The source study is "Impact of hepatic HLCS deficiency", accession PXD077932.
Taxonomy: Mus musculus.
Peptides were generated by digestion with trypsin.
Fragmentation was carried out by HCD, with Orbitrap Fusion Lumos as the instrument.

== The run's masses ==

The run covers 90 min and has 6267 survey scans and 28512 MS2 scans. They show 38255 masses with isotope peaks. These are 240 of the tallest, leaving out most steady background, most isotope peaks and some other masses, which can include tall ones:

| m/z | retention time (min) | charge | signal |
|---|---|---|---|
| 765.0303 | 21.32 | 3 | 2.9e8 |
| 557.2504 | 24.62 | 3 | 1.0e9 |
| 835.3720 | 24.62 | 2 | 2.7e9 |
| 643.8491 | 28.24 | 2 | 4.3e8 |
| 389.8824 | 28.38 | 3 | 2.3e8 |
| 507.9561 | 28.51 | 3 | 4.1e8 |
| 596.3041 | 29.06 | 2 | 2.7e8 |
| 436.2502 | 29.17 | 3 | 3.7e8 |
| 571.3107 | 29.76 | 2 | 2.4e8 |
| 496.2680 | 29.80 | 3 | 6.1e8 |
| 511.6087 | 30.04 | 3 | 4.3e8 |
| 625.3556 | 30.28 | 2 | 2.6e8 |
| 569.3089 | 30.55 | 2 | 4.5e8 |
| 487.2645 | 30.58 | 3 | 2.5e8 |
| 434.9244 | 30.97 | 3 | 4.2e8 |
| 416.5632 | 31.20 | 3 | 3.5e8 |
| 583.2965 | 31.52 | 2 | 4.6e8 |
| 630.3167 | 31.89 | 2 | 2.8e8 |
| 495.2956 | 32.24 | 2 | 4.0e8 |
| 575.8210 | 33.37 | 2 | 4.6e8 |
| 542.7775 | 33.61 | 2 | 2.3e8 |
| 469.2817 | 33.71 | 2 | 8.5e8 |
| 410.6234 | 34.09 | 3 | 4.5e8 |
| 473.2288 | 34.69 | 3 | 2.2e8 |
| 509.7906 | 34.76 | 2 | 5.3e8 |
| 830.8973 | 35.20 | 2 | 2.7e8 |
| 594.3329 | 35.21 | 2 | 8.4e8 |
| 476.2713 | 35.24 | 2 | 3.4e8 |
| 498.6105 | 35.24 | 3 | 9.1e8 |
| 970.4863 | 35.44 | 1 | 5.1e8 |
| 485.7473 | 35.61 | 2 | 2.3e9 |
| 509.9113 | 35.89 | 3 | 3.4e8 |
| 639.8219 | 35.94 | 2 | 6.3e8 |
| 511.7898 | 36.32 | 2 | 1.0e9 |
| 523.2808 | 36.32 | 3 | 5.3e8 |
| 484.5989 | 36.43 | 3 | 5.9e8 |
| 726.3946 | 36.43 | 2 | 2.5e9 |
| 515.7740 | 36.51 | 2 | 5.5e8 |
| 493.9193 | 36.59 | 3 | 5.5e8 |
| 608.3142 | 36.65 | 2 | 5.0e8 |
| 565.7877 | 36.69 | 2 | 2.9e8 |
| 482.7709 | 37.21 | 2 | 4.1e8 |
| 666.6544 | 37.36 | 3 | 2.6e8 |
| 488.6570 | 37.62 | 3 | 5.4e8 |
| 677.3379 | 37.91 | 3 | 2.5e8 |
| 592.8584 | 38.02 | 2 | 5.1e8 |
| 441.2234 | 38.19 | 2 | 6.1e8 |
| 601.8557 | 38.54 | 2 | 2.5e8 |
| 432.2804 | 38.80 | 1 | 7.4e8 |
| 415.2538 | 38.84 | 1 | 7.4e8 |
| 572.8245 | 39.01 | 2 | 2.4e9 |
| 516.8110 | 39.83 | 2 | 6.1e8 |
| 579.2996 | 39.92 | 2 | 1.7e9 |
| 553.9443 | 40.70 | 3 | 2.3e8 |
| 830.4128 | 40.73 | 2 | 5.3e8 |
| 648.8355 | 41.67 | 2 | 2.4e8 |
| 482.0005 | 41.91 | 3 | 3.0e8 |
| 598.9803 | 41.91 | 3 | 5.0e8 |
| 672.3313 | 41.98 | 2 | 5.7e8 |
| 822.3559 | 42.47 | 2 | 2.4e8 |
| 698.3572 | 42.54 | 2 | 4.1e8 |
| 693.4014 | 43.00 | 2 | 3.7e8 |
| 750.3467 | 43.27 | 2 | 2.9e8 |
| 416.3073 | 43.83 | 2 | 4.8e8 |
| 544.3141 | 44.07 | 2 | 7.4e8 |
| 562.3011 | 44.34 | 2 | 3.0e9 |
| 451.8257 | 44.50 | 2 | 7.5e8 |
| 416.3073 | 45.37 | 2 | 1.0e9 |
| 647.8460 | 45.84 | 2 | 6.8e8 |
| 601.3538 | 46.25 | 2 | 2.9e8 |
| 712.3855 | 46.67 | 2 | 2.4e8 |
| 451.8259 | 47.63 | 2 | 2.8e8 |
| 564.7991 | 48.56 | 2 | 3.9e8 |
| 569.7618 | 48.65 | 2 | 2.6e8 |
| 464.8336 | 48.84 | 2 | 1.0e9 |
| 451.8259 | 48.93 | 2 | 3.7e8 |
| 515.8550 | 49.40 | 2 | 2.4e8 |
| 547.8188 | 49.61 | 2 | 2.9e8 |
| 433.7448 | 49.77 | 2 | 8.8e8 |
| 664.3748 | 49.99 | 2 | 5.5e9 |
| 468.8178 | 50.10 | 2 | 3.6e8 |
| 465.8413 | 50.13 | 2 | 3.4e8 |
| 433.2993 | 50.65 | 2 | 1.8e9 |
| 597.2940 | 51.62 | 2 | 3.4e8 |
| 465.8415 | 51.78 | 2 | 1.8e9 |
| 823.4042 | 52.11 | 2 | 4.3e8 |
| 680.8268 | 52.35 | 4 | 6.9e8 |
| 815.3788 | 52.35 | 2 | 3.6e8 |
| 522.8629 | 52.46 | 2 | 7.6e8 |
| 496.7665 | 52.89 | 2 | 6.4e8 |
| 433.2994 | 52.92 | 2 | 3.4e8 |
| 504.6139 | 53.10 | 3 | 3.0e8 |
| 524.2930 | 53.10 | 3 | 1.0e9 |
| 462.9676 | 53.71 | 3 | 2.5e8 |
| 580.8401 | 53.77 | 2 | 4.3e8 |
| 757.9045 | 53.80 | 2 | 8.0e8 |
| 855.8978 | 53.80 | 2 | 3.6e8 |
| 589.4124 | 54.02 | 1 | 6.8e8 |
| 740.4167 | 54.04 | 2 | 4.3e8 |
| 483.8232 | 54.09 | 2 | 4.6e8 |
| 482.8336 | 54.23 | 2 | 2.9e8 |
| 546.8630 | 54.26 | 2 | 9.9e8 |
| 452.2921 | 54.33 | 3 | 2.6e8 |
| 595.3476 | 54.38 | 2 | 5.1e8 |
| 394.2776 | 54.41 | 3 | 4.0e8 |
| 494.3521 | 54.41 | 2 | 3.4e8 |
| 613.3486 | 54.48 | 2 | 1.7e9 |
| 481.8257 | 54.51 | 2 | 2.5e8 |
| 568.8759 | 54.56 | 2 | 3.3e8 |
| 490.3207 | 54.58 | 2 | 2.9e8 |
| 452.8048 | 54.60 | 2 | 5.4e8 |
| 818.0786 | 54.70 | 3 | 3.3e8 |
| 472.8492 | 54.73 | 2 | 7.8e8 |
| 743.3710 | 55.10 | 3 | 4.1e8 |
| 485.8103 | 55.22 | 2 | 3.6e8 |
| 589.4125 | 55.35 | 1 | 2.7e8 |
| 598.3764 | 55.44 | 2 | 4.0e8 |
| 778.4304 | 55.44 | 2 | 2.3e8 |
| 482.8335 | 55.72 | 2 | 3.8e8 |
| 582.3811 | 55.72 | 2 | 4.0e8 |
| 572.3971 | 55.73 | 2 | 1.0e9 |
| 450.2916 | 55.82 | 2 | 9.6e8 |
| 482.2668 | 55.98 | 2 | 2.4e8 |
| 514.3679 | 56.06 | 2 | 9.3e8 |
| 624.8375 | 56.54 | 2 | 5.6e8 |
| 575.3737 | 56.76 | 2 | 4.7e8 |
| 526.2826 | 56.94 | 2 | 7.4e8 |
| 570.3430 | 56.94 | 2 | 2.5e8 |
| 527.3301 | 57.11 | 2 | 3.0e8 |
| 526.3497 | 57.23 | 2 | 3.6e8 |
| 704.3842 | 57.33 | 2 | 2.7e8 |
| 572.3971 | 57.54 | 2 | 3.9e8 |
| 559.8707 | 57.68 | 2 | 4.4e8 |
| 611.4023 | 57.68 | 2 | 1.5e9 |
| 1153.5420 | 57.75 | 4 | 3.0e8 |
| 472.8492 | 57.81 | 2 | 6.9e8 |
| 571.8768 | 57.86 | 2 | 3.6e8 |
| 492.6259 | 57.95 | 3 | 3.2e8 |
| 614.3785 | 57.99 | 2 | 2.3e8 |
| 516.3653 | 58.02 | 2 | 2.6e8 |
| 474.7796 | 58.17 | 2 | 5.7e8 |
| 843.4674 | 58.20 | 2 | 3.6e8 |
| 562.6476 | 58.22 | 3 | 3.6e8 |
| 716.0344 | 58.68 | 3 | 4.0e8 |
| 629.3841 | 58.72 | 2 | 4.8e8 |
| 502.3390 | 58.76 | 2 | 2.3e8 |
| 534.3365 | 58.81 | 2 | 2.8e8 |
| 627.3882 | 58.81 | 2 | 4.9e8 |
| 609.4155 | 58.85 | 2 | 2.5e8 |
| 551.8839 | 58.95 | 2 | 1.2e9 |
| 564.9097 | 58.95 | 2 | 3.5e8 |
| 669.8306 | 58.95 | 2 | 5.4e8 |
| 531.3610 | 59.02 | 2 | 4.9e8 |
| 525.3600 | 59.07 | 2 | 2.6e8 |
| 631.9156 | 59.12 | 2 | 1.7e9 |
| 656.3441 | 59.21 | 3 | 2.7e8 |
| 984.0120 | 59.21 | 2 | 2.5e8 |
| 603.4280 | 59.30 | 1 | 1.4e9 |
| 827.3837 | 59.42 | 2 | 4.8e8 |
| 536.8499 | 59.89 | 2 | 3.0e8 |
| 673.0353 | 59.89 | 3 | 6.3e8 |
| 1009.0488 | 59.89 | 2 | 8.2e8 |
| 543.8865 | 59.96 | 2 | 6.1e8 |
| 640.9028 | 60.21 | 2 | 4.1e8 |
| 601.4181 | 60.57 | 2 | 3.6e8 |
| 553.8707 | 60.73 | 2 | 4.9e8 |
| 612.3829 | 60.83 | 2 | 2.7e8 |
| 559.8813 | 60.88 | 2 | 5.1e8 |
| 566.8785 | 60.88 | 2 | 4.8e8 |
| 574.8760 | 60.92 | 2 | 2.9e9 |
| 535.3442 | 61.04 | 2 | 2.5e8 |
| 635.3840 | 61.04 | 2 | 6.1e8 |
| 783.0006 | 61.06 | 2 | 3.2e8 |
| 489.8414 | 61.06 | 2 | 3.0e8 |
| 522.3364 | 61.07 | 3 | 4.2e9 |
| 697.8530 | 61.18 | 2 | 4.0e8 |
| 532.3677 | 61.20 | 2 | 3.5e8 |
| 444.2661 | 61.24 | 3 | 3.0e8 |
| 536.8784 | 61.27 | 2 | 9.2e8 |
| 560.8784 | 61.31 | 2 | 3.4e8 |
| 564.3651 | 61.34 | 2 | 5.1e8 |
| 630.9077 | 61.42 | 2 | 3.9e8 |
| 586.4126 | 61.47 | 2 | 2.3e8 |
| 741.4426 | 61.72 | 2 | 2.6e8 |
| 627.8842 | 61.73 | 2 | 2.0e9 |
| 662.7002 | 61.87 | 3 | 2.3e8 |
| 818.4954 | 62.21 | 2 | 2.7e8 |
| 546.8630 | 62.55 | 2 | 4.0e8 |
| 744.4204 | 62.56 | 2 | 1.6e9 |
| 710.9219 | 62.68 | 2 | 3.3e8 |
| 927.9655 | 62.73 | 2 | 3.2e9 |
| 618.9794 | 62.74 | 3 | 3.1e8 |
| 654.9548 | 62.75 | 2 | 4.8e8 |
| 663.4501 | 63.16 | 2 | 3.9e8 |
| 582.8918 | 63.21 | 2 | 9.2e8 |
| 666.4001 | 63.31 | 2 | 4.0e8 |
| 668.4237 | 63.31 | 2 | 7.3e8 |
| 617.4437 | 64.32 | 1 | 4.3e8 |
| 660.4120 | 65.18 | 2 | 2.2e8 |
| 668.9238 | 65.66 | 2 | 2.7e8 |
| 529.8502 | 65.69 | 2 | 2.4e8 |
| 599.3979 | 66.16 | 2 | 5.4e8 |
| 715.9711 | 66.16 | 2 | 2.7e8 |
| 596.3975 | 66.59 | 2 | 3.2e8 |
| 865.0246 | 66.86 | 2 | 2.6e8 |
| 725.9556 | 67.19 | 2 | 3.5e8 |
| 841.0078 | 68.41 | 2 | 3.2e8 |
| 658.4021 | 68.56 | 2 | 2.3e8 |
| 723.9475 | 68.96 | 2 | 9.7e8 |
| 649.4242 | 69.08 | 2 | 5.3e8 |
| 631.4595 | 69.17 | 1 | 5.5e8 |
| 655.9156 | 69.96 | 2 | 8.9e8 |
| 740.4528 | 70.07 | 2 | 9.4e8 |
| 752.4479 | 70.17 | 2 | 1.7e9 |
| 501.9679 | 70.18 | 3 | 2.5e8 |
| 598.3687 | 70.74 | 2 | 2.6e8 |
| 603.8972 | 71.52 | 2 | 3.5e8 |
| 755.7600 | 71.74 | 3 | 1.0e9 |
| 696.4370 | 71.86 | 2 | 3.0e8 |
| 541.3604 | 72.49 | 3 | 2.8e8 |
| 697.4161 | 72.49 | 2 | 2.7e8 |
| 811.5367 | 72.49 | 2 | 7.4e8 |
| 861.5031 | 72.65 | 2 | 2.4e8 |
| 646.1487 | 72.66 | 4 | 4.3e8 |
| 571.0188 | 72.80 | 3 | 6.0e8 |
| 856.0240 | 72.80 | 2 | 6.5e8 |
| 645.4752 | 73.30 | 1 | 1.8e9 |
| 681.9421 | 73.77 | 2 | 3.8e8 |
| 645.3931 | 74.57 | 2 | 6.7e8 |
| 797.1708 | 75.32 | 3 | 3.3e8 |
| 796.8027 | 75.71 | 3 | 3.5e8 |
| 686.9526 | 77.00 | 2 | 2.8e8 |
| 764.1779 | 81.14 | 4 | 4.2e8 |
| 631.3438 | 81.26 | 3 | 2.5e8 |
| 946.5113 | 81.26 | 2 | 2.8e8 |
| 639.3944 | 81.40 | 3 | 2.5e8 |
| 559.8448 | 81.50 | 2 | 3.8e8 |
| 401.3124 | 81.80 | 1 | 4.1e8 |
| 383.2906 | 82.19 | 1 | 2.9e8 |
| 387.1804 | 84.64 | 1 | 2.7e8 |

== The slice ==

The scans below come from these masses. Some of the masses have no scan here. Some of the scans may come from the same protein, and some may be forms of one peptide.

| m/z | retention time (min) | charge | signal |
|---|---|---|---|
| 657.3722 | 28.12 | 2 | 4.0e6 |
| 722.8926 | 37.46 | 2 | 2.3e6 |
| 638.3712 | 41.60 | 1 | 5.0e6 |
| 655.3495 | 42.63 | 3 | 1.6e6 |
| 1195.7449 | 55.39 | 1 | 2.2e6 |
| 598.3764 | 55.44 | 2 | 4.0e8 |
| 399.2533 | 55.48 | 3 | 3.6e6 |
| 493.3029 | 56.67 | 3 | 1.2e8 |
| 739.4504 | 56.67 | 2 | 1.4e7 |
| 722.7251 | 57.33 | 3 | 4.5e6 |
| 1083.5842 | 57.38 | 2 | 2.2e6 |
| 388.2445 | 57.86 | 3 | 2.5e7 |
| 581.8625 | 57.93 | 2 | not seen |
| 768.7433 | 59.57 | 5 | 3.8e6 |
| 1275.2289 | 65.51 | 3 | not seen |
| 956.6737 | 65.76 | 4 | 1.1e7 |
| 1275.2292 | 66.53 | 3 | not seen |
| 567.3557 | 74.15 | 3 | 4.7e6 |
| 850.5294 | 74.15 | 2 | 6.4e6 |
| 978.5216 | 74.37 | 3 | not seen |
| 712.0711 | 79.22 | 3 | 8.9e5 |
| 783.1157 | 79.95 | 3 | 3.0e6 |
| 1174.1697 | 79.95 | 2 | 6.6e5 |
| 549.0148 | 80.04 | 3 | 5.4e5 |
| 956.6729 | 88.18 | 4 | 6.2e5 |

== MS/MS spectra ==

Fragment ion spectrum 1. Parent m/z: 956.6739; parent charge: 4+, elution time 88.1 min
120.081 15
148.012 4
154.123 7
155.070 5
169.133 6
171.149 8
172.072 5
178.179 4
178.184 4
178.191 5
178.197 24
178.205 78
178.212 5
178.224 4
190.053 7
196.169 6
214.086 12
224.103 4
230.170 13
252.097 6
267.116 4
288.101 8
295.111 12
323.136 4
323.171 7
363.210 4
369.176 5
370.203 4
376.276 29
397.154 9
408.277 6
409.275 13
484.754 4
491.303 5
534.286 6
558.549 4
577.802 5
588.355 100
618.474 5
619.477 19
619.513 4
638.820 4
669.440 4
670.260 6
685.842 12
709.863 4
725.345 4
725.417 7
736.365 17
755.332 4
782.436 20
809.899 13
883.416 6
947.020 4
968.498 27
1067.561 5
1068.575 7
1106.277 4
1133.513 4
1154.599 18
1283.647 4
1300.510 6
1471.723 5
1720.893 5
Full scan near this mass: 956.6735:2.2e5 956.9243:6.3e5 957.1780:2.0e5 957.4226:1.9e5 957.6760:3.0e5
Peptide: [Acetyl]-MNGPVDGLC[Carbamidomethyl]DHSLSEEGAFM[Oxidation]FTSESVGEGHPDK[TMT6plex] (prob. 0.85) / another sequence or form (prob. 0.15)
Protein: S-adenosylmethionine synthase isoform type-1 (Mat1a, Q91X83)
Identified fragments:
* 120.081 = imm(F)
* 172.072 = NG internal
* 230.170 = tag ion
* 267.116 = FM[Oxidation]-CO internal
* 288.101 = b2
* 295.111 = FM[Oxidation] internal
* 363.210 = y4++
* 369.176 = GPVD internal
* 376.276 = y1
* 484.754 = y7++
* 491.303 = y2
* 534.286 = y8++
* 577.802 = y9++
* 588.355 = y3
* 685.842 = y11++
* 725.417 = y4
* 736.365 = y12++
* 782.436 = y5
* 809.899 = y13++
* 883.416 = y14++
* 968.498 = y7
* 1067.561 = y8
* 1154.599 = y9
* 1283.647 = y10
* 1471.723 = y12

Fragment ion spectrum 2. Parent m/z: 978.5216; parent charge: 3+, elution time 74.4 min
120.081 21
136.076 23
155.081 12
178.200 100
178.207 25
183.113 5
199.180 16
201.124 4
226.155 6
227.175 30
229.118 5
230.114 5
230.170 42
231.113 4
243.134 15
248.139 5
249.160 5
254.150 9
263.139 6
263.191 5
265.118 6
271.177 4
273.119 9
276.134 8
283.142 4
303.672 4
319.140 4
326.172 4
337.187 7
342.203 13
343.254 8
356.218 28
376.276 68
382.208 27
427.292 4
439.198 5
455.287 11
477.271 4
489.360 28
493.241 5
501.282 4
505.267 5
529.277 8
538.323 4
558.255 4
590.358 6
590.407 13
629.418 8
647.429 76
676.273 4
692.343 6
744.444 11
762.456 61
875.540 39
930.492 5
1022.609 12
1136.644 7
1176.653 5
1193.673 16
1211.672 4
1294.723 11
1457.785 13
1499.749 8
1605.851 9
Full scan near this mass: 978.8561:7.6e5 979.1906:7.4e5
Peptide: ILEVYTTQPGVQFYTGNFLDGTLK[TMT6plex] (prob. 0.99)
Protein: Galactose mutarotase (Galm, Q8K157)
Identified fragments:
* 120.081 = imm(F)
* 136.076 = imm(Y)
* 155.081 = PG internal
* 199.180 = a2
* 201.124 = EV-CO internal
* 227.175 = b2
* 229.118 = EV internal
* 230.114 = TQ internal
* 230.170 = tag ion
* 243.134 = LE internal
* 248.139 = QF-CO internal
* 254.150 = PGV internal
* 263.139 = VY internal
* 265.118 = YT internal
* 273.119 = TGN internal
* 276.134 = QF internal
* 283.142 = QPG internal
* 319.140 = GNF internal
* 342.203 = LEV internal
* 356.218 = b3
* 376.276 = y1
* 382.208 = QPGV internal
* 427.292 = a4
* 439.198 = QFY internal
* 455.287 = b4
* 489.360 = y2
* 505.267 = LEVY internal
* 529.277 = PGVQF internal
* 590.407 = y3
* 629.418 = y4-H2O
* 647.429 = y4
* 692.343 = PGVQFY internal
* 744.444 = y5-H2O
* 762.456 = y5
* 875.540 = y6
* 930.492 = b8-H2O
* 1022.609 = y7
* 1136.644 = y8
* 1176.653 = y9-NH3
* 1193.673 = y9
* 1294.723 = y10
* 1457.785 = y11

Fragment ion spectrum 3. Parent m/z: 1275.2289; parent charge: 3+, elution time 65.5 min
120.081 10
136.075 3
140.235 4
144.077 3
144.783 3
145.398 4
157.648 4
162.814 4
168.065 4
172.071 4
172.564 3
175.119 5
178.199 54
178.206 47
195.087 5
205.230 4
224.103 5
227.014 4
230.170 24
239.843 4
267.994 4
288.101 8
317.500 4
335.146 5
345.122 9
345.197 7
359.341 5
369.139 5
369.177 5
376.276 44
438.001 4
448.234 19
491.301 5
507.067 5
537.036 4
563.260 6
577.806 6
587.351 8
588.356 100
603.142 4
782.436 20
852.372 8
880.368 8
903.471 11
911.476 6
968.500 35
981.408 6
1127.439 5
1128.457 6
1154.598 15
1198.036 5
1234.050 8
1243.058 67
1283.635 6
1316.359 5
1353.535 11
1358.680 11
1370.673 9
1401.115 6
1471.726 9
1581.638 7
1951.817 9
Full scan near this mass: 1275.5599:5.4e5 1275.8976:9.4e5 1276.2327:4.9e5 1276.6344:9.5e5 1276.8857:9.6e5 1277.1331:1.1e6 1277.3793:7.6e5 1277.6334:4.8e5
Same neutral mass as scan 1, in a different charge state, but 23 min earlier. Recurring here: that scan's y2, y3, y5, y7, y9, y9++, y10 and y12.
Peptide: [Acetyl]-MNGPVDGLC[Carbamidomethyl]DHSLSEEGAFM[Oxidation]FTSESVGEGHPDK[TMT6plex] (prob. 0.90)
Protein: S-adenosylmethionine synthase isoform type-1 (Mat1a, Q91X83)
Identified fragments:
* 120.081 = imm(F)
* 230.170 = tag ion
* 288.101 = b2
* 345.122 = b3
* 369.177 = GPVD internal
* 376.276 = y1
* 491.301 = y2
* 577.806 = y9++
* 588.356 = y3
* 782.436 = y5
* 911.476 = y6
* 968.500 = y7
* 1154.598 = y9
* 1283.635 = y10
* 1370.673 = y11
* 1471.726 = y12

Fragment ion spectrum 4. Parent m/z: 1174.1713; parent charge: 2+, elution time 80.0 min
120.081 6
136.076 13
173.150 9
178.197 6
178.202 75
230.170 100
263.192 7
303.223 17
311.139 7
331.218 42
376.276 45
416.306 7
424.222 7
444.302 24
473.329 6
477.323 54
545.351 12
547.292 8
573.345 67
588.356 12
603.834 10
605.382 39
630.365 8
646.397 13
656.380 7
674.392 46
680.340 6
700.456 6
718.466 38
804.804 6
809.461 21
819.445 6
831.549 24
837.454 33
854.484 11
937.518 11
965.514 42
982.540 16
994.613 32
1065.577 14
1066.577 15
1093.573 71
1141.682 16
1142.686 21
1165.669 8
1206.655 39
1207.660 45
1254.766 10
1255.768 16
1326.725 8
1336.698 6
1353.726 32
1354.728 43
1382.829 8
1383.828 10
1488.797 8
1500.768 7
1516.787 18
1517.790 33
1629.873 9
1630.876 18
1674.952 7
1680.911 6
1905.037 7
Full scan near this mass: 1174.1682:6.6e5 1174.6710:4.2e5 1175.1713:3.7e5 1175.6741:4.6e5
Peptide: [TMT6plex]-TLETYQQLFYLLQTK[TMT6plex] (prob. 0.99)
Protein: Ras GTPase-activating-like protein IQGAP2 (Iqgap2, Q3UQ44)
Identified fragments:
* 120.081 = imm(F)
* 136.076 = imm(Y)
* 230.170 = tag ion
* 303.223 = a1
* 311.139 = FY internal
* 331.218 = b1
* 376.276 = y1
* 416.306 = a2
* 424.222 = LFY internal
* 444.302 = b2
* 477.323 = y2
* 545.351 = a3
* 573.345 = b3
* 588.356 = y3-NH3
* 605.382 = y3
* 646.397 = a4
* 656.380 = b4-H2O
* 674.392 = b4
* 700.456 = y4-H2O
* 718.466 = y4
* 809.461 = a5
* 819.445 = b5-H2O
* 831.549 = y5
* 837.454 = b5
* 937.518 = a6
* 965.514 = b6
* 994.613 = y6
* 1065.577 = a7
* 1066.577 = a7 isotope
* 1093.573 = b7
* 1141.682 = y7
* 1142.686 = y7 isotope
* 1206.655 = b8
* 1207.660 = b8 isotope
* 1254.766 = y8
* 1336.698 = b9-NH3
* 1353.726 = b9
* 1354.728 = b9 isotope
* 1382.829 = y9
* 1383.828 = y9 isotope
* 1488.797 = a10
* 1516.787 = b10
* 1629.873 = b11

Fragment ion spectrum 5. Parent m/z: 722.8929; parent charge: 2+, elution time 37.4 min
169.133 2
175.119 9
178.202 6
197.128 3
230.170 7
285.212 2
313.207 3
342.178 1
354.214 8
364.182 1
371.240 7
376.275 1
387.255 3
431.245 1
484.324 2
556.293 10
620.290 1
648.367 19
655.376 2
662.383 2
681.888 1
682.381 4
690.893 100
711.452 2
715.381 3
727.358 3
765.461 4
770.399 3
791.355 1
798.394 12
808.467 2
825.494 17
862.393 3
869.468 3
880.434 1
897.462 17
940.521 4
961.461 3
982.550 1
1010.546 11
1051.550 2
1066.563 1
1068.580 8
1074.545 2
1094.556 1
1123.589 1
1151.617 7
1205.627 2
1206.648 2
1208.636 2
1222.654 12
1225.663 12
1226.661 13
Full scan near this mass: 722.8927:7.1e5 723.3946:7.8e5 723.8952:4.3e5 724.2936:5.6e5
Peptide: [TMT6plex]-M[Oxidation]QDNGAVIPVR (prob. 0.99)
Protein: S-adenosylmethionine synthase isoform type-1 (Mat1a, Q91X83)
Identified fragments:
* 175.119 = y1
* 230.170 = tag ion
* 342.178 = NGAV internal
* 354.214 = y3-NH3
* 371.240 = y3
* 484.324 = y4
* 556.293 = b3-CH4SO
* 620.290 = b3
* 690.893 = precursor-CH4SO++
* 711.452 = y7
* 727.358 = b5-CH4SO
* 791.355 = b5
* 798.394 = b6-CH4SO
* 808.467 = y8-NH3
* 825.494 = y8
* 862.393 = b6
* 897.462 = b7-CH4SO
* 940.521 = y9
* 961.461 = b7
* 1010.546 = b8-CH4SO
* 1051.550 = y10-NH3
* 1068.580 = y10
* 1074.545 = b8

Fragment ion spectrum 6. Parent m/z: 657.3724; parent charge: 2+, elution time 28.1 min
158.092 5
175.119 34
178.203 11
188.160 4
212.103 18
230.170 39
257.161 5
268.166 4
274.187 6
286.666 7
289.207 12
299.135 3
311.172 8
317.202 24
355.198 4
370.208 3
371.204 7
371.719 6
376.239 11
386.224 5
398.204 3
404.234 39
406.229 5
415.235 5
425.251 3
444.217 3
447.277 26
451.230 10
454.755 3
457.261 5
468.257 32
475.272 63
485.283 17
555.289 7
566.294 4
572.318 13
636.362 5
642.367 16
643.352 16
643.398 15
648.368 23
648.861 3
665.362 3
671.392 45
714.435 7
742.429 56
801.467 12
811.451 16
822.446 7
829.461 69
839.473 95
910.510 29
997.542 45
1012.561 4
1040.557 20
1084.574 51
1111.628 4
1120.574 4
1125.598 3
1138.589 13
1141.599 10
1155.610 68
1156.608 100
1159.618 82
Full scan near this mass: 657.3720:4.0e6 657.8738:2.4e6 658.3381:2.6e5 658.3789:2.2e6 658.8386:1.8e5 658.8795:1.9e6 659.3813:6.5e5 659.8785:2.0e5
Peptide: [TMT6plex]-SSAPVASPNVR (prob. 0.99)
Protein: Pyruvate carboxylase, mitochondrial (Pc, Q05920)
Identified fragments:
* 158.092 = y1-NH3
* 175.119 = y1
* 212.103 = PN internal
* 230.170 = tag ion
* 257.161 = y2-NH3
* 268.166 = APV internal
* 274.187 = y2
* 289.207 = a1
* 299.135 = SPN internal
* 311.172 = PNV internal
* 317.202 = b1
* 355.198 = SAPV internal
* 371.204 = y3-NH3
* 376.239 = a2
* 386.224 = b2-H2O
* 398.204 = SPNV internal
* 404.234 = b2
* 447.277 = a3
* 457.261 = b3-H2O
* 468.257 = y4-NH3
* 475.272 = b3
* 485.283 = y4
* 555.289 = y5-NH3
* 566.294 = PVASPN internal
* 572.318 = b4
* 643.352 = y6
* 643.398 = a5
* 648.368 = precursor-H2O++
* 648.861 = precursor-NH3++
* 671.392 = b5
* 714.435 = a6
* 742.429 = b6
* 801.467 = a7
* 811.451 = b7-H2O
* 822.446 = y8-NH3
* 829.461 = b7
* 839.473 = y8
* 910.510 = y9
* 997.542 = y10
* 1012.561 = a9
* 1040.557 = b9

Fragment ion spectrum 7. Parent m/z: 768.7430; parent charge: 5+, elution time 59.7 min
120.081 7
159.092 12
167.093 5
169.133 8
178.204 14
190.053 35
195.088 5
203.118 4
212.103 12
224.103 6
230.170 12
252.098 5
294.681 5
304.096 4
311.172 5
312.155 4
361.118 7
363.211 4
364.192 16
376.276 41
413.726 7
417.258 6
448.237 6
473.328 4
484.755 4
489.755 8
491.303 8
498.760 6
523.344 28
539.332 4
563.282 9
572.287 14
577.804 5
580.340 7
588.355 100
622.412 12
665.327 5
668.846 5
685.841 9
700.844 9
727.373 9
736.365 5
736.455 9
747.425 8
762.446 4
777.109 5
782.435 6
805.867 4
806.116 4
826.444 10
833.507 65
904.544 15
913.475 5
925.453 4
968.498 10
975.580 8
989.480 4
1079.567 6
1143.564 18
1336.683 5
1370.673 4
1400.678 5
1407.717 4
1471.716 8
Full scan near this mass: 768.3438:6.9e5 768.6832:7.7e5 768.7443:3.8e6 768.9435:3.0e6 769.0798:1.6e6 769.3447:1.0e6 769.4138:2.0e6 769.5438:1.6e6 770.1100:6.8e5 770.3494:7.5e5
Relative to scan 1, this peptide measures about 16.01 Da heavier. Recurring here: scan 1's y4++, y5, y7, y7++, y9++, y11++, y12 and y12++.
Peptide: [Acetyl]-M[Oxidation]NGPVDGLC[Carbamidomethyl]DHSLSEEGAFM[Oxidation]FTSESVGEGHPDK[TMT6plex] (prob. 0.90)
Protein: S-adenosylmethionine synthase isoform type-1 (Mat1a, Q91X83)
Identified fragments:
* 120.081 = imm(F)
* 190.053 = b1
* 230.170 = tag ion
* 294.681 = y3++
* 304.096 = b2
* 312.155 = PVD internal
* 361.118 = b3
* 363.211 = y4++
* 376.276 = y1
* 484.755 = y7++
* 491.303 = y2
* 577.804 = y9++
* 588.355 = y3
* 685.841 = y11++
* 736.365 = y12++
* 782.435 = y5
* 968.498 = y7
* 1370.673 = y11
* 1471.716 = y12

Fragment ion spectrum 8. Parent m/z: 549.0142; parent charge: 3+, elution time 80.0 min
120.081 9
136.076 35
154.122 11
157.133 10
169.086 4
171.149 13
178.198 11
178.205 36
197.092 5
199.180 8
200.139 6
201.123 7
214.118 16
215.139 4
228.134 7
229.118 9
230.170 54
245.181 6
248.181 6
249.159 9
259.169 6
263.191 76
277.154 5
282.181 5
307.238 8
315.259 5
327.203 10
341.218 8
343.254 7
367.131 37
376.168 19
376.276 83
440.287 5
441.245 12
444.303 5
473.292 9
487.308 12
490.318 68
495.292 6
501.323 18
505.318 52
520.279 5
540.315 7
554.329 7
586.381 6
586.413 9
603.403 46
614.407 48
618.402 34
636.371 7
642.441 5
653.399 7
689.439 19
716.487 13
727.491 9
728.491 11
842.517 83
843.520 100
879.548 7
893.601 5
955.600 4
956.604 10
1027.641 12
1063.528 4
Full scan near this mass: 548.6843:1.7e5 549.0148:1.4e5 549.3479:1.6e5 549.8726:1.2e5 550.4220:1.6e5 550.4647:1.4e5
Peptide: VNVNLLIYLLNK[TMT6plex] (prob. 0.99)
Protein: Ras GTPase-activating-like protein IQGAP2 (Iqgap2, Q3UQ44)
Identified fragments:
* 136.076 = imm(Y)
* 197.092 = b2-NH3
* 214.118 = b2
* 230.170 = tag ion
* 327.203 = VNL internal
* 341.218 = NLL internal
* 376.276 = y1
* 440.287 = VNLL internal
* 441.245 = NVNL internal
* 473.292 = y2-NH3
* 490.318 = y2
* 540.315 = b5
* 586.381 = y3-NH3
* 603.403 = y3
* 636.371 = b6-NH3
* 653.399 = b6
* 716.487 = y4
* 879.548 = y5

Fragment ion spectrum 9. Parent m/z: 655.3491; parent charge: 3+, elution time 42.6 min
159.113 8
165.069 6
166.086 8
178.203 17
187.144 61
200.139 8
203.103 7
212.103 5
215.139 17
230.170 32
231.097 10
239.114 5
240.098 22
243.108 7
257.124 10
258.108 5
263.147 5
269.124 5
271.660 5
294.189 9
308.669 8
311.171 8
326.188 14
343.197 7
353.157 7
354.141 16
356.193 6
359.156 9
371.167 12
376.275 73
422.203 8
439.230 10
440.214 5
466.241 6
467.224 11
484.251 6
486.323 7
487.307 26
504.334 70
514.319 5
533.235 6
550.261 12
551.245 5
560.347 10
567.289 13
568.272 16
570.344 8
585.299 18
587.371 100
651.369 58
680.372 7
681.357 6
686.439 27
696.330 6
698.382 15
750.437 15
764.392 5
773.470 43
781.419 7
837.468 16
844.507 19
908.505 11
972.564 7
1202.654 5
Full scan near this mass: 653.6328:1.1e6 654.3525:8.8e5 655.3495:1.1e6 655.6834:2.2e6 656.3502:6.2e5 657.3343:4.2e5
Peptide: TIQQNITEQASVM[Oxidation]QK[TMT6plex] (prob. 0.98)
Protein: Deubiquitinating protein VCPIP1 (Vcpip1, Q8CDG3)
Identified fragments:
* 187.144 = a2
* 203.103 = TE-CO internal
* 215.139 = b2
* 230.170 = tag ion
* 231.097 = TE internal
* 240.098 = EQ-H2O internal
* 243.108 = QN internal
* 257.124 = QQ internal
* 258.108 = EQ internal
* 294.189 = y3-CH4SO++
* 326.188 = y3++
* 343.197 = b3
* 356.193 = QNI internal
* 359.156 = TEQ internal
* 371.167 = QQN internal
* 376.275 = y1
* 484.251 = IQQN internal
* 486.323 = y2-H2O
* 487.307 = y2-NH3
* 504.334 = y2
* 567.289 = b5-H2O
* 568.272 = b5-NH3
* 585.299 = b5
* 587.371 = y3-CH4SO
* 651.369 = y3
* 680.372 = b6-H2O
* 681.357 = b6-NH3
* 686.439 = y4-CH4SO
* 698.382 = b6
* 750.437 = y4
* 773.470 = y5-CH4SO
* 781.419 = b7-H2O
* 837.468 = y5
* 844.507 = y6-CH4SO
* 908.505 = y6
* 972.564 = y7-CH4SO
* 1202.654 = y9-CH4SO

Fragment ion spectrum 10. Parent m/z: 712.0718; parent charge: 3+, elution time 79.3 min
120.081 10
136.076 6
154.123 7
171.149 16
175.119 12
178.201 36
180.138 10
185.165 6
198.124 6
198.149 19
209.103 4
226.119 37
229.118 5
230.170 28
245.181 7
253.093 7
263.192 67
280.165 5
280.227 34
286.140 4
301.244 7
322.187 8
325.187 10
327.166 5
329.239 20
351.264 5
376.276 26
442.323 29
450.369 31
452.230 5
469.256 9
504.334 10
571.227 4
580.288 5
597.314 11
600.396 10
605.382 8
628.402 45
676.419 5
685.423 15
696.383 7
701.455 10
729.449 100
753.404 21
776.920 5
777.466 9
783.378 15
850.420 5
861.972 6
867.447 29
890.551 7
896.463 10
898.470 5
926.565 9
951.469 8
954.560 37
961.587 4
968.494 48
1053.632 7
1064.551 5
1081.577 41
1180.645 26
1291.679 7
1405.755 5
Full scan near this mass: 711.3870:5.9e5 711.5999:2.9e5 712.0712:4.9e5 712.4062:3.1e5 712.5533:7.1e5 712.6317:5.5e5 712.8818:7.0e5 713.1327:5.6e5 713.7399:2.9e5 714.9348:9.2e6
Peptide: [TMT6plex]-VLWTPQVLTNGVQFFR (prob. 0.99)
Protein: Galactose mutarotase (Galm, Q8K157)
Identified fragments:
* 120.081 = imm(F)
* 175.119 = y1
* 198.124 = PQ-CO internal
* 226.119 = PQ internal
* 230.170 = tag ion
* 301.244 = a1
* 322.187 = y2
* 325.187 = PQV internal
* 327.166 = TPQ internal
* 329.239 = b1
* 442.323 = b2
* 452.230 = y3-NH3
* 469.256 = y3
* 580.288 = y4-NH3
* 597.314 = y4
* 628.402 = b3
* 696.383 = y5
* 701.455 = a4
* 729.449 = b4
* 753.404 = y6
* 850.420 = y7-NH3
* 867.447 = y7
* 926.565 = a6
* 951.469 = y8-NH3
* 954.560 = b6
* 968.494 = y8
* 1053.632 = b7
* 1064.551 = y9-NH3
* 1081.577 = y9
* 1180.645 = y10
* 1291.679 = y11-NH3
* 1405.755 = y12

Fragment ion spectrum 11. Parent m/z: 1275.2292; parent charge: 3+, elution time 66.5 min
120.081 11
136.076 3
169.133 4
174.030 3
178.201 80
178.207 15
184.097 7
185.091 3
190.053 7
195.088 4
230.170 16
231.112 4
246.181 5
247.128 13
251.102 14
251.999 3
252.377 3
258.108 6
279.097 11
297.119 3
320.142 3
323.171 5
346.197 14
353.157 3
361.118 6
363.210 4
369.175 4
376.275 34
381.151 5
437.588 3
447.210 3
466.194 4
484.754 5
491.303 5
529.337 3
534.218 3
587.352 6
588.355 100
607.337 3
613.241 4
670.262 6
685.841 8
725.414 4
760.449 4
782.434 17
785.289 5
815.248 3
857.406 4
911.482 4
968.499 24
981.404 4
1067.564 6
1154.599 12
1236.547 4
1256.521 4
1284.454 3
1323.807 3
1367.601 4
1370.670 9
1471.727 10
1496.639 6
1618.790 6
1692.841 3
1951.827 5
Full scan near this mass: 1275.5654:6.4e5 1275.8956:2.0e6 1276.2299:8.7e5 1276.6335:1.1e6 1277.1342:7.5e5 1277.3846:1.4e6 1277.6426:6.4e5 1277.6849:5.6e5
Same neutral mass as scan 1, in a different charge state, but 22 min earlier. A modification may sit on another residue here, which would move the fragments between the two sites. Recurring here: that scan's y4++, y5, y7, y7++, y8, y9, y11++ and y12.
Peptide: [Acetyl]-M[Oxidation]NGPVDGLC[Carbamidomethyl]DHSLSEEGAFMFTSESVGEGHPDK[TMT6plex] (prob. 0.90)
Protein: S-adenosylmethionine synthase isoform type-1 (Mat1a, Q91X83)
Identified fragments:
* 120.081 = imm(F)
* 190.053 = b1
* 195.088 = GH internal
* 230.170 = tag ion
* 258.108 = EGA internal
* 297.119 = b3-CH4SO
* 361.118 = b3
* 363.210 = y4++
* 369.175 = GPVD internal
* 376.275 = y1
* 381.151 = GEGH internal
* 484.754 = y7++
* 491.303 = y2
* 588.355 = y3
* 685.841 = y11++
* 725.414 = y4
* 782.434 = y5
* 911.482 = y6
* 968.499 = y7
* 1067.564 = y8
* 1154.599 = y9
* 1370.670 = y11
* 1471.727 = y12
* 1618.790 = y13

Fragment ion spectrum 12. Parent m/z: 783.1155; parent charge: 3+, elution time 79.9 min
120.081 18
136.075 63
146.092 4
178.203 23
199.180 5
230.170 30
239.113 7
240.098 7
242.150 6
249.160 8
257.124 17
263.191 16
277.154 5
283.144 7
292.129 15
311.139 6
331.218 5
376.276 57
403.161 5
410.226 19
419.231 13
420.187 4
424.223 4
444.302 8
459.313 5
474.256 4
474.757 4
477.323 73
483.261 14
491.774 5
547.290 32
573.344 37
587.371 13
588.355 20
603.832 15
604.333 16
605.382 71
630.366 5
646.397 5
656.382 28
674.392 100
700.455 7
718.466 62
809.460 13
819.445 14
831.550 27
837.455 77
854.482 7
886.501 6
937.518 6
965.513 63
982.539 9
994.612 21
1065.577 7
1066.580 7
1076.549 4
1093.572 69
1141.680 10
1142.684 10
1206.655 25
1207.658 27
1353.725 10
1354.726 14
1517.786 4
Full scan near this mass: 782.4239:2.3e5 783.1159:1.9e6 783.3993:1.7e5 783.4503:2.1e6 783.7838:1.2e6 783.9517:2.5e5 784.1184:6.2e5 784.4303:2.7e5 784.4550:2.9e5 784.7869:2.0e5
Same neutral mass as scan 4, in a different charge state and at about the same time. The peaks in common include that scan's b9, y1, y2, y3, y4, y5, y6 and y7.
Peptide: [TMT6plex]-TLETYQQLFYLLQTK[TMT6plex] (prob. 0.99)
Protein: Ras GTPase-activating-like protein IQGAP2 (Iqgap2, Q3UQ44)
Identified fragments:
* 120.081 = imm(F)
* 136.075 = imm(Y)
* 230.170 = tag ion
* 242.150 = QL internal
* 249.160 = YL-CO internal
* 257.124 = QQ internal
* 277.154 = YL internal
* 283.144 = FY-CO internal
* 292.129 = YQ internal
* 311.139 = FY internal
* 331.218 = b1
* 376.276 = y1
* 420.187 = YQQ internal
* 424.223 = LFY internal
* 444.302 = b2
* 459.313 = y2-H2O
* 477.323 = y2
* 573.344 = b3
* 587.371 = y3-H2O
* 588.355 = y3-NH3
* 605.382 = y3
* 646.397 = a4
* 656.382 = b4-H2O
* 674.392 = b4
* 700.455 = y4-H2O
* 718.466 = y4
* 809.460 = a5
* 819.445 = b5-H2O
* 831.550 = y5
* 837.455 = b5
* 937.518 = a6
* 965.513 = b6
* 994.612 = y6
* 1065.577 = a7
* 1066.580 = a7 isotope
* 1076.549 = b7-NH3
* 1093.572 = b7
* 1141.680 = y7
* 1142.684 = y7 isotope
* 1206.655 = b8
* 1207.658 = b8 isotope
* 1353.725 = b9
* 1354.726 = b9 isotope

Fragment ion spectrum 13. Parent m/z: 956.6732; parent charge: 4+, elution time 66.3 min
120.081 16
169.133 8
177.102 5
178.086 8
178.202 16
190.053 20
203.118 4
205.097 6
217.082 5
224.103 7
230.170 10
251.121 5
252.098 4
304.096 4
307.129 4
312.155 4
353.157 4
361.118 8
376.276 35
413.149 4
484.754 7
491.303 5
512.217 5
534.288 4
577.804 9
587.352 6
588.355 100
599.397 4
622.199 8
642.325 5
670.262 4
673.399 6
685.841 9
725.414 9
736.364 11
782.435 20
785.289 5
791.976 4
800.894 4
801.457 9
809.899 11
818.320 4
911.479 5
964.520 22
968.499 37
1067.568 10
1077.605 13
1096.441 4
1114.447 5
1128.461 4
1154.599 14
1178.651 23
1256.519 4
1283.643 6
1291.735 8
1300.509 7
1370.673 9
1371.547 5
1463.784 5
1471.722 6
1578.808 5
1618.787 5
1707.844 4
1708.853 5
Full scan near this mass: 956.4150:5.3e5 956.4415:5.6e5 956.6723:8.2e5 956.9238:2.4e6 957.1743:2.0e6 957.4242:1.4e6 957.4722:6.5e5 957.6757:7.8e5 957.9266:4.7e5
The same neutral mass as scan 3, at another charge. A modification may sit on another residue here, which would move the fragments between the two sites. Shared peaks include that scan's y5, y6, y7, y9, y9++, y10, y11 and y12.
Peptide: [Acetyl]-M[Oxidation]NGPVDGLC[Carbamidomethyl]DHSLSEEGAFMFTSESVGEGHPDK[TMT6plex] (prob. 0.99)
Protein: S-adenosylmethionine synthase isoform type-1 (Mat1a, Q91X83)
Identified fragments:
* 120.081 = imm(F)
* 190.053 = b1
* 217.082 = SE internal
* 230.170 = tag ion
* 304.096 = b2
* 312.155 = PVD internal
* 361.118 = b3
* 376.276 = y1
* 484.754 = y7++
* 491.303 = y2
* 534.288 = y8++
* 577.804 = y9++
* 588.355 = y3
* 642.325 = y10++
* 685.841 = y11++
* 725.414 = y4
* 736.364 = y12++
* 782.435 = y5
* 800.894 = y13-H2O++
* 809.899 = y13++
* 911.479 = y6
* 968.499 = y7
* 1067.568 = y8
* 1154.599 = y9
* 1283.643 = y10
* 1370.673 = y11
* 1471.722 = y12
* 1618.787 = y13

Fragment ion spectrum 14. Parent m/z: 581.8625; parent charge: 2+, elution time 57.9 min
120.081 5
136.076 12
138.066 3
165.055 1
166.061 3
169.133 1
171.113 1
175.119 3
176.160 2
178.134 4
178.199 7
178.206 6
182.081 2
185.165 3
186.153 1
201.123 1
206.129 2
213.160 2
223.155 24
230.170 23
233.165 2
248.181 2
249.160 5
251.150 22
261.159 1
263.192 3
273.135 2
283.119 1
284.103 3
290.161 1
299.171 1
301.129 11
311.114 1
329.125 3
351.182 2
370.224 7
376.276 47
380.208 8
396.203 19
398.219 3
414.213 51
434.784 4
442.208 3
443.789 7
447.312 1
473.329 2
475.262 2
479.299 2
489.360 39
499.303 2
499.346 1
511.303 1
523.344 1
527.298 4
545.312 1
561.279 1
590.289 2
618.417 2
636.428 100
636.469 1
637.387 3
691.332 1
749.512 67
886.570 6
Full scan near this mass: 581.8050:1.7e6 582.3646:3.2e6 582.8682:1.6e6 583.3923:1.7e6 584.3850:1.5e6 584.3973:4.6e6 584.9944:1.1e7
Peptide: LYHLFLK[TMT6plex] (prob. 0.98)
Protein: Succinate--CoA ligase [GDP-forming] subunit beta, mitochondrial (Suclg2, Q9Z2I8)
Identified fragments:
* 120.081 = imm(F)
* 136.076 = imm(Y)
* 223.155 = HL-CO internal
* 230.170 = tag ion
* 233.165 = LF-CO internal
* 249.160 = a2
* 251.150 = HL internal
* 261.159 = LF internal
* 273.135 = YH-CO internal
* 301.129 = YH internal
* 376.276 = y1
* 396.203 = b3-H2O
* 398.219 = HLF internal
* 414.213 = b3
* 443.789 = y5++
* 489.360 = y2
* 499.303 = a4
* 511.303 = HLFL internal
* 527.298 = b4
* 561.279 = YHLF internal
* 618.417 = y3-H2O
* 636.428 = y3
* 749.512 = y4
* 886.570 = y5

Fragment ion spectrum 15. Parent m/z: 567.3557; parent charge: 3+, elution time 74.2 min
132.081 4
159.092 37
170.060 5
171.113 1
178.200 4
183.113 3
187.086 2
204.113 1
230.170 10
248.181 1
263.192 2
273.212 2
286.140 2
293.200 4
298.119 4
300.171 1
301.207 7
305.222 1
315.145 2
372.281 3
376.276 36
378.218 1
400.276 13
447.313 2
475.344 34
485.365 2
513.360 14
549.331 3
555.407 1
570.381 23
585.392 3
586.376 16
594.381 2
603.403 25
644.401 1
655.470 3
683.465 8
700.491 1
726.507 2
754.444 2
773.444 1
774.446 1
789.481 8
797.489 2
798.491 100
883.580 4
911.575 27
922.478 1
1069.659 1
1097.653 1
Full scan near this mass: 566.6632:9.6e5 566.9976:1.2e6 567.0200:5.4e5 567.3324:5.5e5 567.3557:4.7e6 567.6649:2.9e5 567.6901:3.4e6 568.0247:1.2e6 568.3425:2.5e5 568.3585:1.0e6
Peptide: [TMT6plex]-AVLGLDLWQVK[TMT6plex] (prob. 0.99)
Protein: Calreticulin (Calr, P14211)
Identified fragments:
* 159.092 = imm(W)
* 171.113 = LG internal
* 230.170 = tag ion
* 273.212 = a1
* 286.140 = GLD internal
* 300.171 = LW internal
* 301.207 = b1
* 315.145 = WQ internal
* 372.281 = a2
* 376.276 = y1
* 400.276 = b2
* 475.344 = y2
* 485.365 = a3
* 513.360 = b3
* 570.381 = b4
* 585.392 = y3-H2O
* 586.376 = y3-NH3
* 603.403 = y3
* 655.470 = a5
* 683.465 = b5
* 789.481 = y4
* 798.491 = b6
* 883.580 = a7
* 911.575 = b7
* 1069.659 = a8
* 1097.653 = b8

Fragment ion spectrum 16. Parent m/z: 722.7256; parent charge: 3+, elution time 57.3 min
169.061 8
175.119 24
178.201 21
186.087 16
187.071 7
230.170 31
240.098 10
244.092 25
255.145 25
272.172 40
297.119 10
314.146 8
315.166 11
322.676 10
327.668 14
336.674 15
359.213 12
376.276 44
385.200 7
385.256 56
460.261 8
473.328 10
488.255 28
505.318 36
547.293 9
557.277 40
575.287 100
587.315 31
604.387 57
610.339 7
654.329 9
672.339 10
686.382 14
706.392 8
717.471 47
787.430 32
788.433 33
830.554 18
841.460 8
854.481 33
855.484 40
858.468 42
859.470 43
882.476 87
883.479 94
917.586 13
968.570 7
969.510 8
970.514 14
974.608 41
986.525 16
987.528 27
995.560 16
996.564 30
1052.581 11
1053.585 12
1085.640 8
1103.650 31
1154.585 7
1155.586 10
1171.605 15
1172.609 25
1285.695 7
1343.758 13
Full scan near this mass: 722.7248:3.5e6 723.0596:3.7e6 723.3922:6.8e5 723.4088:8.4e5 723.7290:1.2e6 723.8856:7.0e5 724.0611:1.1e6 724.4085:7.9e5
Peptide: [TMT6plex]-EESPPLIGQQATVSDIPR (prob. 0.99)
Protein: Fibronectin (Fn1, P11276)
Identified fragments:
* 175.119 = y1
* 186.087 = GQ internal
* 230.170 = tag ion
* 255.145 = y2-NH3
* 272.172 = y2
* 314.146 = GQQ internal
* 359.213 = b1
* 385.256 = y3
* 460.261 = a2
* 488.255 = b2
* 547.293 = a3
* 557.277 = b3-H2O
* 575.287 = b3
* 587.315 = y5
* 654.329 = b4-H2O
* 672.339 = b4
* 686.382 = y6
* 787.430 = y7
* 788.433 = y7 isotope
* 854.481 = a6
* 858.468 = y8
* 859.470 = y8 isotope
* 882.476 = b6
* 883.479 = b6 isotope
* 986.525 = y9
* 995.560 = b7
* 1052.581 = b8
* 1053.585 = b8 isotope
* 1154.585 = y11-NH3
* 1155.586 = y11-NH3 isotope
* 1171.605 = y11

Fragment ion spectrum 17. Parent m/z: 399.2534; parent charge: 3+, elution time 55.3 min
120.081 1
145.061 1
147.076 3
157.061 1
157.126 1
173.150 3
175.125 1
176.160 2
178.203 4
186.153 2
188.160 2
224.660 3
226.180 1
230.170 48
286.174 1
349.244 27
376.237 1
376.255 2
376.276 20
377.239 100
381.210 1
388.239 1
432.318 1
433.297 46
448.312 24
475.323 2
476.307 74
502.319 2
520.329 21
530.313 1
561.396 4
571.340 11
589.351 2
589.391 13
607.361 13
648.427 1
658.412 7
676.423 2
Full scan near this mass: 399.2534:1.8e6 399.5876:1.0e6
Peptide: [TMT6plex]-FVLSSGK[TMT6plex] (prob. 0.99)
Protein: Calreticulin (Calr, P14211)
Identified fragments:
* 120.081 = imm(F)
* 145.061 = SG internal
* 230.170 = tag ion
* 349.244 = a1
* 376.276 = y1
* 377.239 = b1
* 433.297 = y2
* 448.312 = a2
* 476.307 = b2
* 502.319 = y3-H2O
* 520.329 = y3
* 561.396 = a3
* 589.351 = y4-H2O
* 589.391 = b3
* 607.361 = y4
* 648.427 = a4
* 658.412 = b4-H2O
* 676.423 = b4

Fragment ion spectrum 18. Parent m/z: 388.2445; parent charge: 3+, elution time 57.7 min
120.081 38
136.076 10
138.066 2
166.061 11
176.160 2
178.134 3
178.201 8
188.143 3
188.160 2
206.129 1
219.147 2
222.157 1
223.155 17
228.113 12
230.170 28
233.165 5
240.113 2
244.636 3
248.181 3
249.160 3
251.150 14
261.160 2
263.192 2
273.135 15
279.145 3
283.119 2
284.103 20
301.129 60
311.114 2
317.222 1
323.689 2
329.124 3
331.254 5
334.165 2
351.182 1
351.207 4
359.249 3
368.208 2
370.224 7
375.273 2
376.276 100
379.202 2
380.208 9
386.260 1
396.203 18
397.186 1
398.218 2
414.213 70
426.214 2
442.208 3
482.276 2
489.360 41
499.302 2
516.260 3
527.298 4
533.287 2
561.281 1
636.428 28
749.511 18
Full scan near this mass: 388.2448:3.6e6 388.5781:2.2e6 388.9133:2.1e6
The same neutral mass as scan 14, in a different charge state and at about the same time. Recurring here: that scan's b3, b4, y1, y2, y3 and y4.
Peptide: LYHLFLK[TMT6plex] (prob. 0.95)
Protein: Succinate--CoA ligase [GDP-forming] subunit beta, mitochondrial (Suclg2, Q9Z2I8)
Identified fragments:
* 120.081 = imm(F)
* 136.076 = imm(Y)
* 223.155 = HL-CO internal
* 230.170 = tag ion
* 233.165 = LF-CO internal
* 249.160 = a2
* 251.150 = HL internal
* 261.160 = LF internal
* 273.135 = YH-CO internal
* 301.129 = YH internal
* 359.249 = y1-NH3
* 376.276 = y1
* 396.203 = b3-H2O
* 398.218 = HLF internal
* 414.213 = b3
* 489.360 = y2
* 499.302 = a4
* 527.298 = b4
* 561.281 = YHLF internal
* 636.428 = y3
* 749.511 = y4

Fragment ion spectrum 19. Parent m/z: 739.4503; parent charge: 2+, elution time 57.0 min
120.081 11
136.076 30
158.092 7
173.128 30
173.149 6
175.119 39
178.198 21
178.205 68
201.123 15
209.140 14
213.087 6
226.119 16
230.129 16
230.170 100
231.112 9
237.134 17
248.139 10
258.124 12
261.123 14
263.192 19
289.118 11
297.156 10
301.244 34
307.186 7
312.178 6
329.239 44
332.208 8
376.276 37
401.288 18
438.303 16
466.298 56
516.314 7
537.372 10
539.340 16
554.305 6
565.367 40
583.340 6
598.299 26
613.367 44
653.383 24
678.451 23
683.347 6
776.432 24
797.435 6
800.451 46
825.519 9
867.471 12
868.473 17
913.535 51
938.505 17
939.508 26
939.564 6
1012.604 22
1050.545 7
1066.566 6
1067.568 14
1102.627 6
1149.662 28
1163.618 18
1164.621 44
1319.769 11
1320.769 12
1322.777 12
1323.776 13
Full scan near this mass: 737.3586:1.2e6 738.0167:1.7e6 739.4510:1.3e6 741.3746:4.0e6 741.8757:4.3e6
Peptide: [TMT6plex]-VHVIFNYK[TMT6plex] (prob. 0.99)
Protein: Calreticulin (Calr, P14211)
Identified fragments:
* 120.081 = imm(F)
* 136.076 = imm(Y)
* 230.170 = tag ion
* 301.244 = a1
* 329.239 = b1
* 376.276 = y1
* 438.303 = a2
* 466.298 = b2
* 537.372 = a3
* 539.340 = y2
* 565.367 = b3
* 653.383 = y3
* 678.451 = b4
* 800.451 = y4
* 825.519 = b5
* 913.535 = y5
* 939.564 = b6
* 1012.604 = y6
* 1102.627 = b7
* 1149.662 = y7

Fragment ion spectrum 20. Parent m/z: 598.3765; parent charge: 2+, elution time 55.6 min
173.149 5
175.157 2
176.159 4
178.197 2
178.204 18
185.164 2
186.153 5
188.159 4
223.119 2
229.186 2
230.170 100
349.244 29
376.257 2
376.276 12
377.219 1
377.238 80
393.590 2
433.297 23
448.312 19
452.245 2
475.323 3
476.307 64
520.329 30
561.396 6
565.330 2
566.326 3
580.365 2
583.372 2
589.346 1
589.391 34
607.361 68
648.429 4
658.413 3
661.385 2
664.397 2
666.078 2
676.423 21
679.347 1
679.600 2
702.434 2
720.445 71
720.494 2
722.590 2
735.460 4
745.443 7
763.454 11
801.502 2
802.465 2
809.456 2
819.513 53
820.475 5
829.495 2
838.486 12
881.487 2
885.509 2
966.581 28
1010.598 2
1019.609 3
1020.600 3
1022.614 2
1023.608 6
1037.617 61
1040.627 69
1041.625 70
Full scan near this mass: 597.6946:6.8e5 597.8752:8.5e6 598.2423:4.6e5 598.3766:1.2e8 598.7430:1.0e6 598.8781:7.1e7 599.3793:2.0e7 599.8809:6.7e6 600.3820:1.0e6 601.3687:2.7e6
Same neutral mass as scan 17, in a different charge state and at about the same time. Recurring here: that scan's b1, b2, b3, b4, y1, y2, y3 and y4.
Peptide: [TMT6plex]-FVLSSGK[TMT6plex] (prob. 0.99)
Protein: Calreticulin (Calr, P14211)
Identified fragments:
* 230.170 = tag ion
* 349.244 = a1
* 376.276 = y1
* 377.238 = b1
* 433.297 = y2
* 448.312 = a2
* 476.307 = b2
* 520.329 = y3
* 561.396 = a3
* 589.346 = y4-H2O
* 589.391 = b3
* 607.361 = y4
* 648.429 = a4
* 658.413 = b4-H2O
* 676.423 = b4
* 702.434 = y5-H2O
* 720.445 = y5
* 735.460 = a5
* 745.443 = b5-H2O
* 763.454 = b5
* 801.502 = y6-H2O
* 802.465 = b6-H2O
* 819.513 = y6
* 820.475 = b6

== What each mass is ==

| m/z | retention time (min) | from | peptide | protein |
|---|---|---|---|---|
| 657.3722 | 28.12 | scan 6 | [TMT6plex]-SSAPVASPNVR | Pc |
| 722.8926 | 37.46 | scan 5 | [TMT6plex]-M[Oxidation]QDNGAVIPVR | Mat1a |
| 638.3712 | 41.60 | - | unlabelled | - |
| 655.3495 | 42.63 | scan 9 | TIQQNITEQASVM[Oxidation]QK[TMT6plex] | Vcpip1 |
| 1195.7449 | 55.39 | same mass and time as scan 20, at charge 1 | [TMT6plex]-FVLSSGK[TMT6plex] | Calr |
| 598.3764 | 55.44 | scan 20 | [TMT6plex]-FVLSSGK[TMT6plex] | Calr |
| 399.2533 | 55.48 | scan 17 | [TMT6plex]-FVLSSGK[TMT6plex] | Calr |
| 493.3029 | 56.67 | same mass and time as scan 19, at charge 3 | [TMT6plex]-VHVIFNYK[TMT6plex] | Calr |
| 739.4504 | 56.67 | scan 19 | [TMT6plex]-VHVIFNYK[TMT6plex] | Calr |
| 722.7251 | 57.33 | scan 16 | [TMT6plex]-EESPPLIGQQATVSDIPR | Fn1 |
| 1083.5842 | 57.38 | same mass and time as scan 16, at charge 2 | [TMT6plex]-EESPPLIGQQATVSDIPR | Fn1 |
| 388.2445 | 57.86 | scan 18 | LYHLFLK[TMT6plex] | Suclg2 |
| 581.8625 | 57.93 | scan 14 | LYHLFLK[TMT6plex] | Suclg2 |
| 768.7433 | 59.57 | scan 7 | [Acetyl]-M[Oxidation]NGPVDGLC[Carbamidomethyl]DHSLSEEGAFM[Oxidation]FTSESVGEGHPDK[TMT6plex] | Mat1a |
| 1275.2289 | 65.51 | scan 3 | [Acetyl]-MNGPVDGLC[Carbamidomethyl]DHSLSEEGAFM[Oxidation]FTSESVGEGHPDK[TMT6plex] | Mat1a |
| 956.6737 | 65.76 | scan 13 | [Acetyl]-M[Oxidation]NGPVDGLC[Carbamidomethyl]DHSLSEEGAFMFTSESVGEGHPDK[TMT6plex] | Mat1a |
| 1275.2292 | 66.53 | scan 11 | [Acetyl]-M[Oxidation]NGPVDGLC[Carbamidomethyl]DHSLSEEGAFMFTSESVGEGHPDK[TMT6plex] | Mat1a |
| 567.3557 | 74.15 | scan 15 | [TMT6plex]-AVLGLDLWQVK[TMT6plex] | Calr |
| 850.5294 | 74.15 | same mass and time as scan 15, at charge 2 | [TMT6plex]-AVLGLDLWQVK[TMT6plex] | Calr |
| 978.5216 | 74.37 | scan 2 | ILEVYTTQPGVQFYTGNFLDGTLK[TMT6plex] | Galm |
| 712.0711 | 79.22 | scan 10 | [TMT6plex]-VLWTPQVLTNGVQFFR | Galm |
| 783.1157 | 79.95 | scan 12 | [TMT6plex]-TLETYQQLFYLLQTK[TMT6plex] | Iqgap2 |
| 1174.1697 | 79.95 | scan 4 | [TMT6plex]-TLETYQQLFYLLQTK[TMT6plex] | Iqgap2 |
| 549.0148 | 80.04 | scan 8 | VNVNLLIYLLNK[TMT6plex] | Iqgap2 |
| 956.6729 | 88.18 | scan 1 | [Acetyl]-MNGPVDGLC[Carbamidomethyl]DHSLSEEGAFM[Oxidation]FTSESVGEGHPDK[TMT6plex] | Mat1a |

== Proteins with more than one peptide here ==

- Scans 1, 3, 5, 7, 11 and 13: 2 peptides of S-adenosylmethionine synthase isoform type-1 (Mat1a, Q91X83). These scans cover residues 1-33 and 190-200 of its 396 residues.
- Scans 2 and 10: 2 peptides of Galactose mutarotase (Galm, Q8K157). These scans cover residues 116-131 and 268-291 of its 342 residues.
- Scans 4, 8 and 12: 2 peptides of Ras GTPase-activating-like protein IQGAP2 (Iqgap2, Q3UQ44). These scans cover residues 881-895 and 1559-1570 of its 1575 residues.
- Scans 15, 17, 19 and 20: 3 peptides of Calreticulin (Calr, P14211). These scans cover residues 49-55, 144-151 and 312-322 of its 416 residues.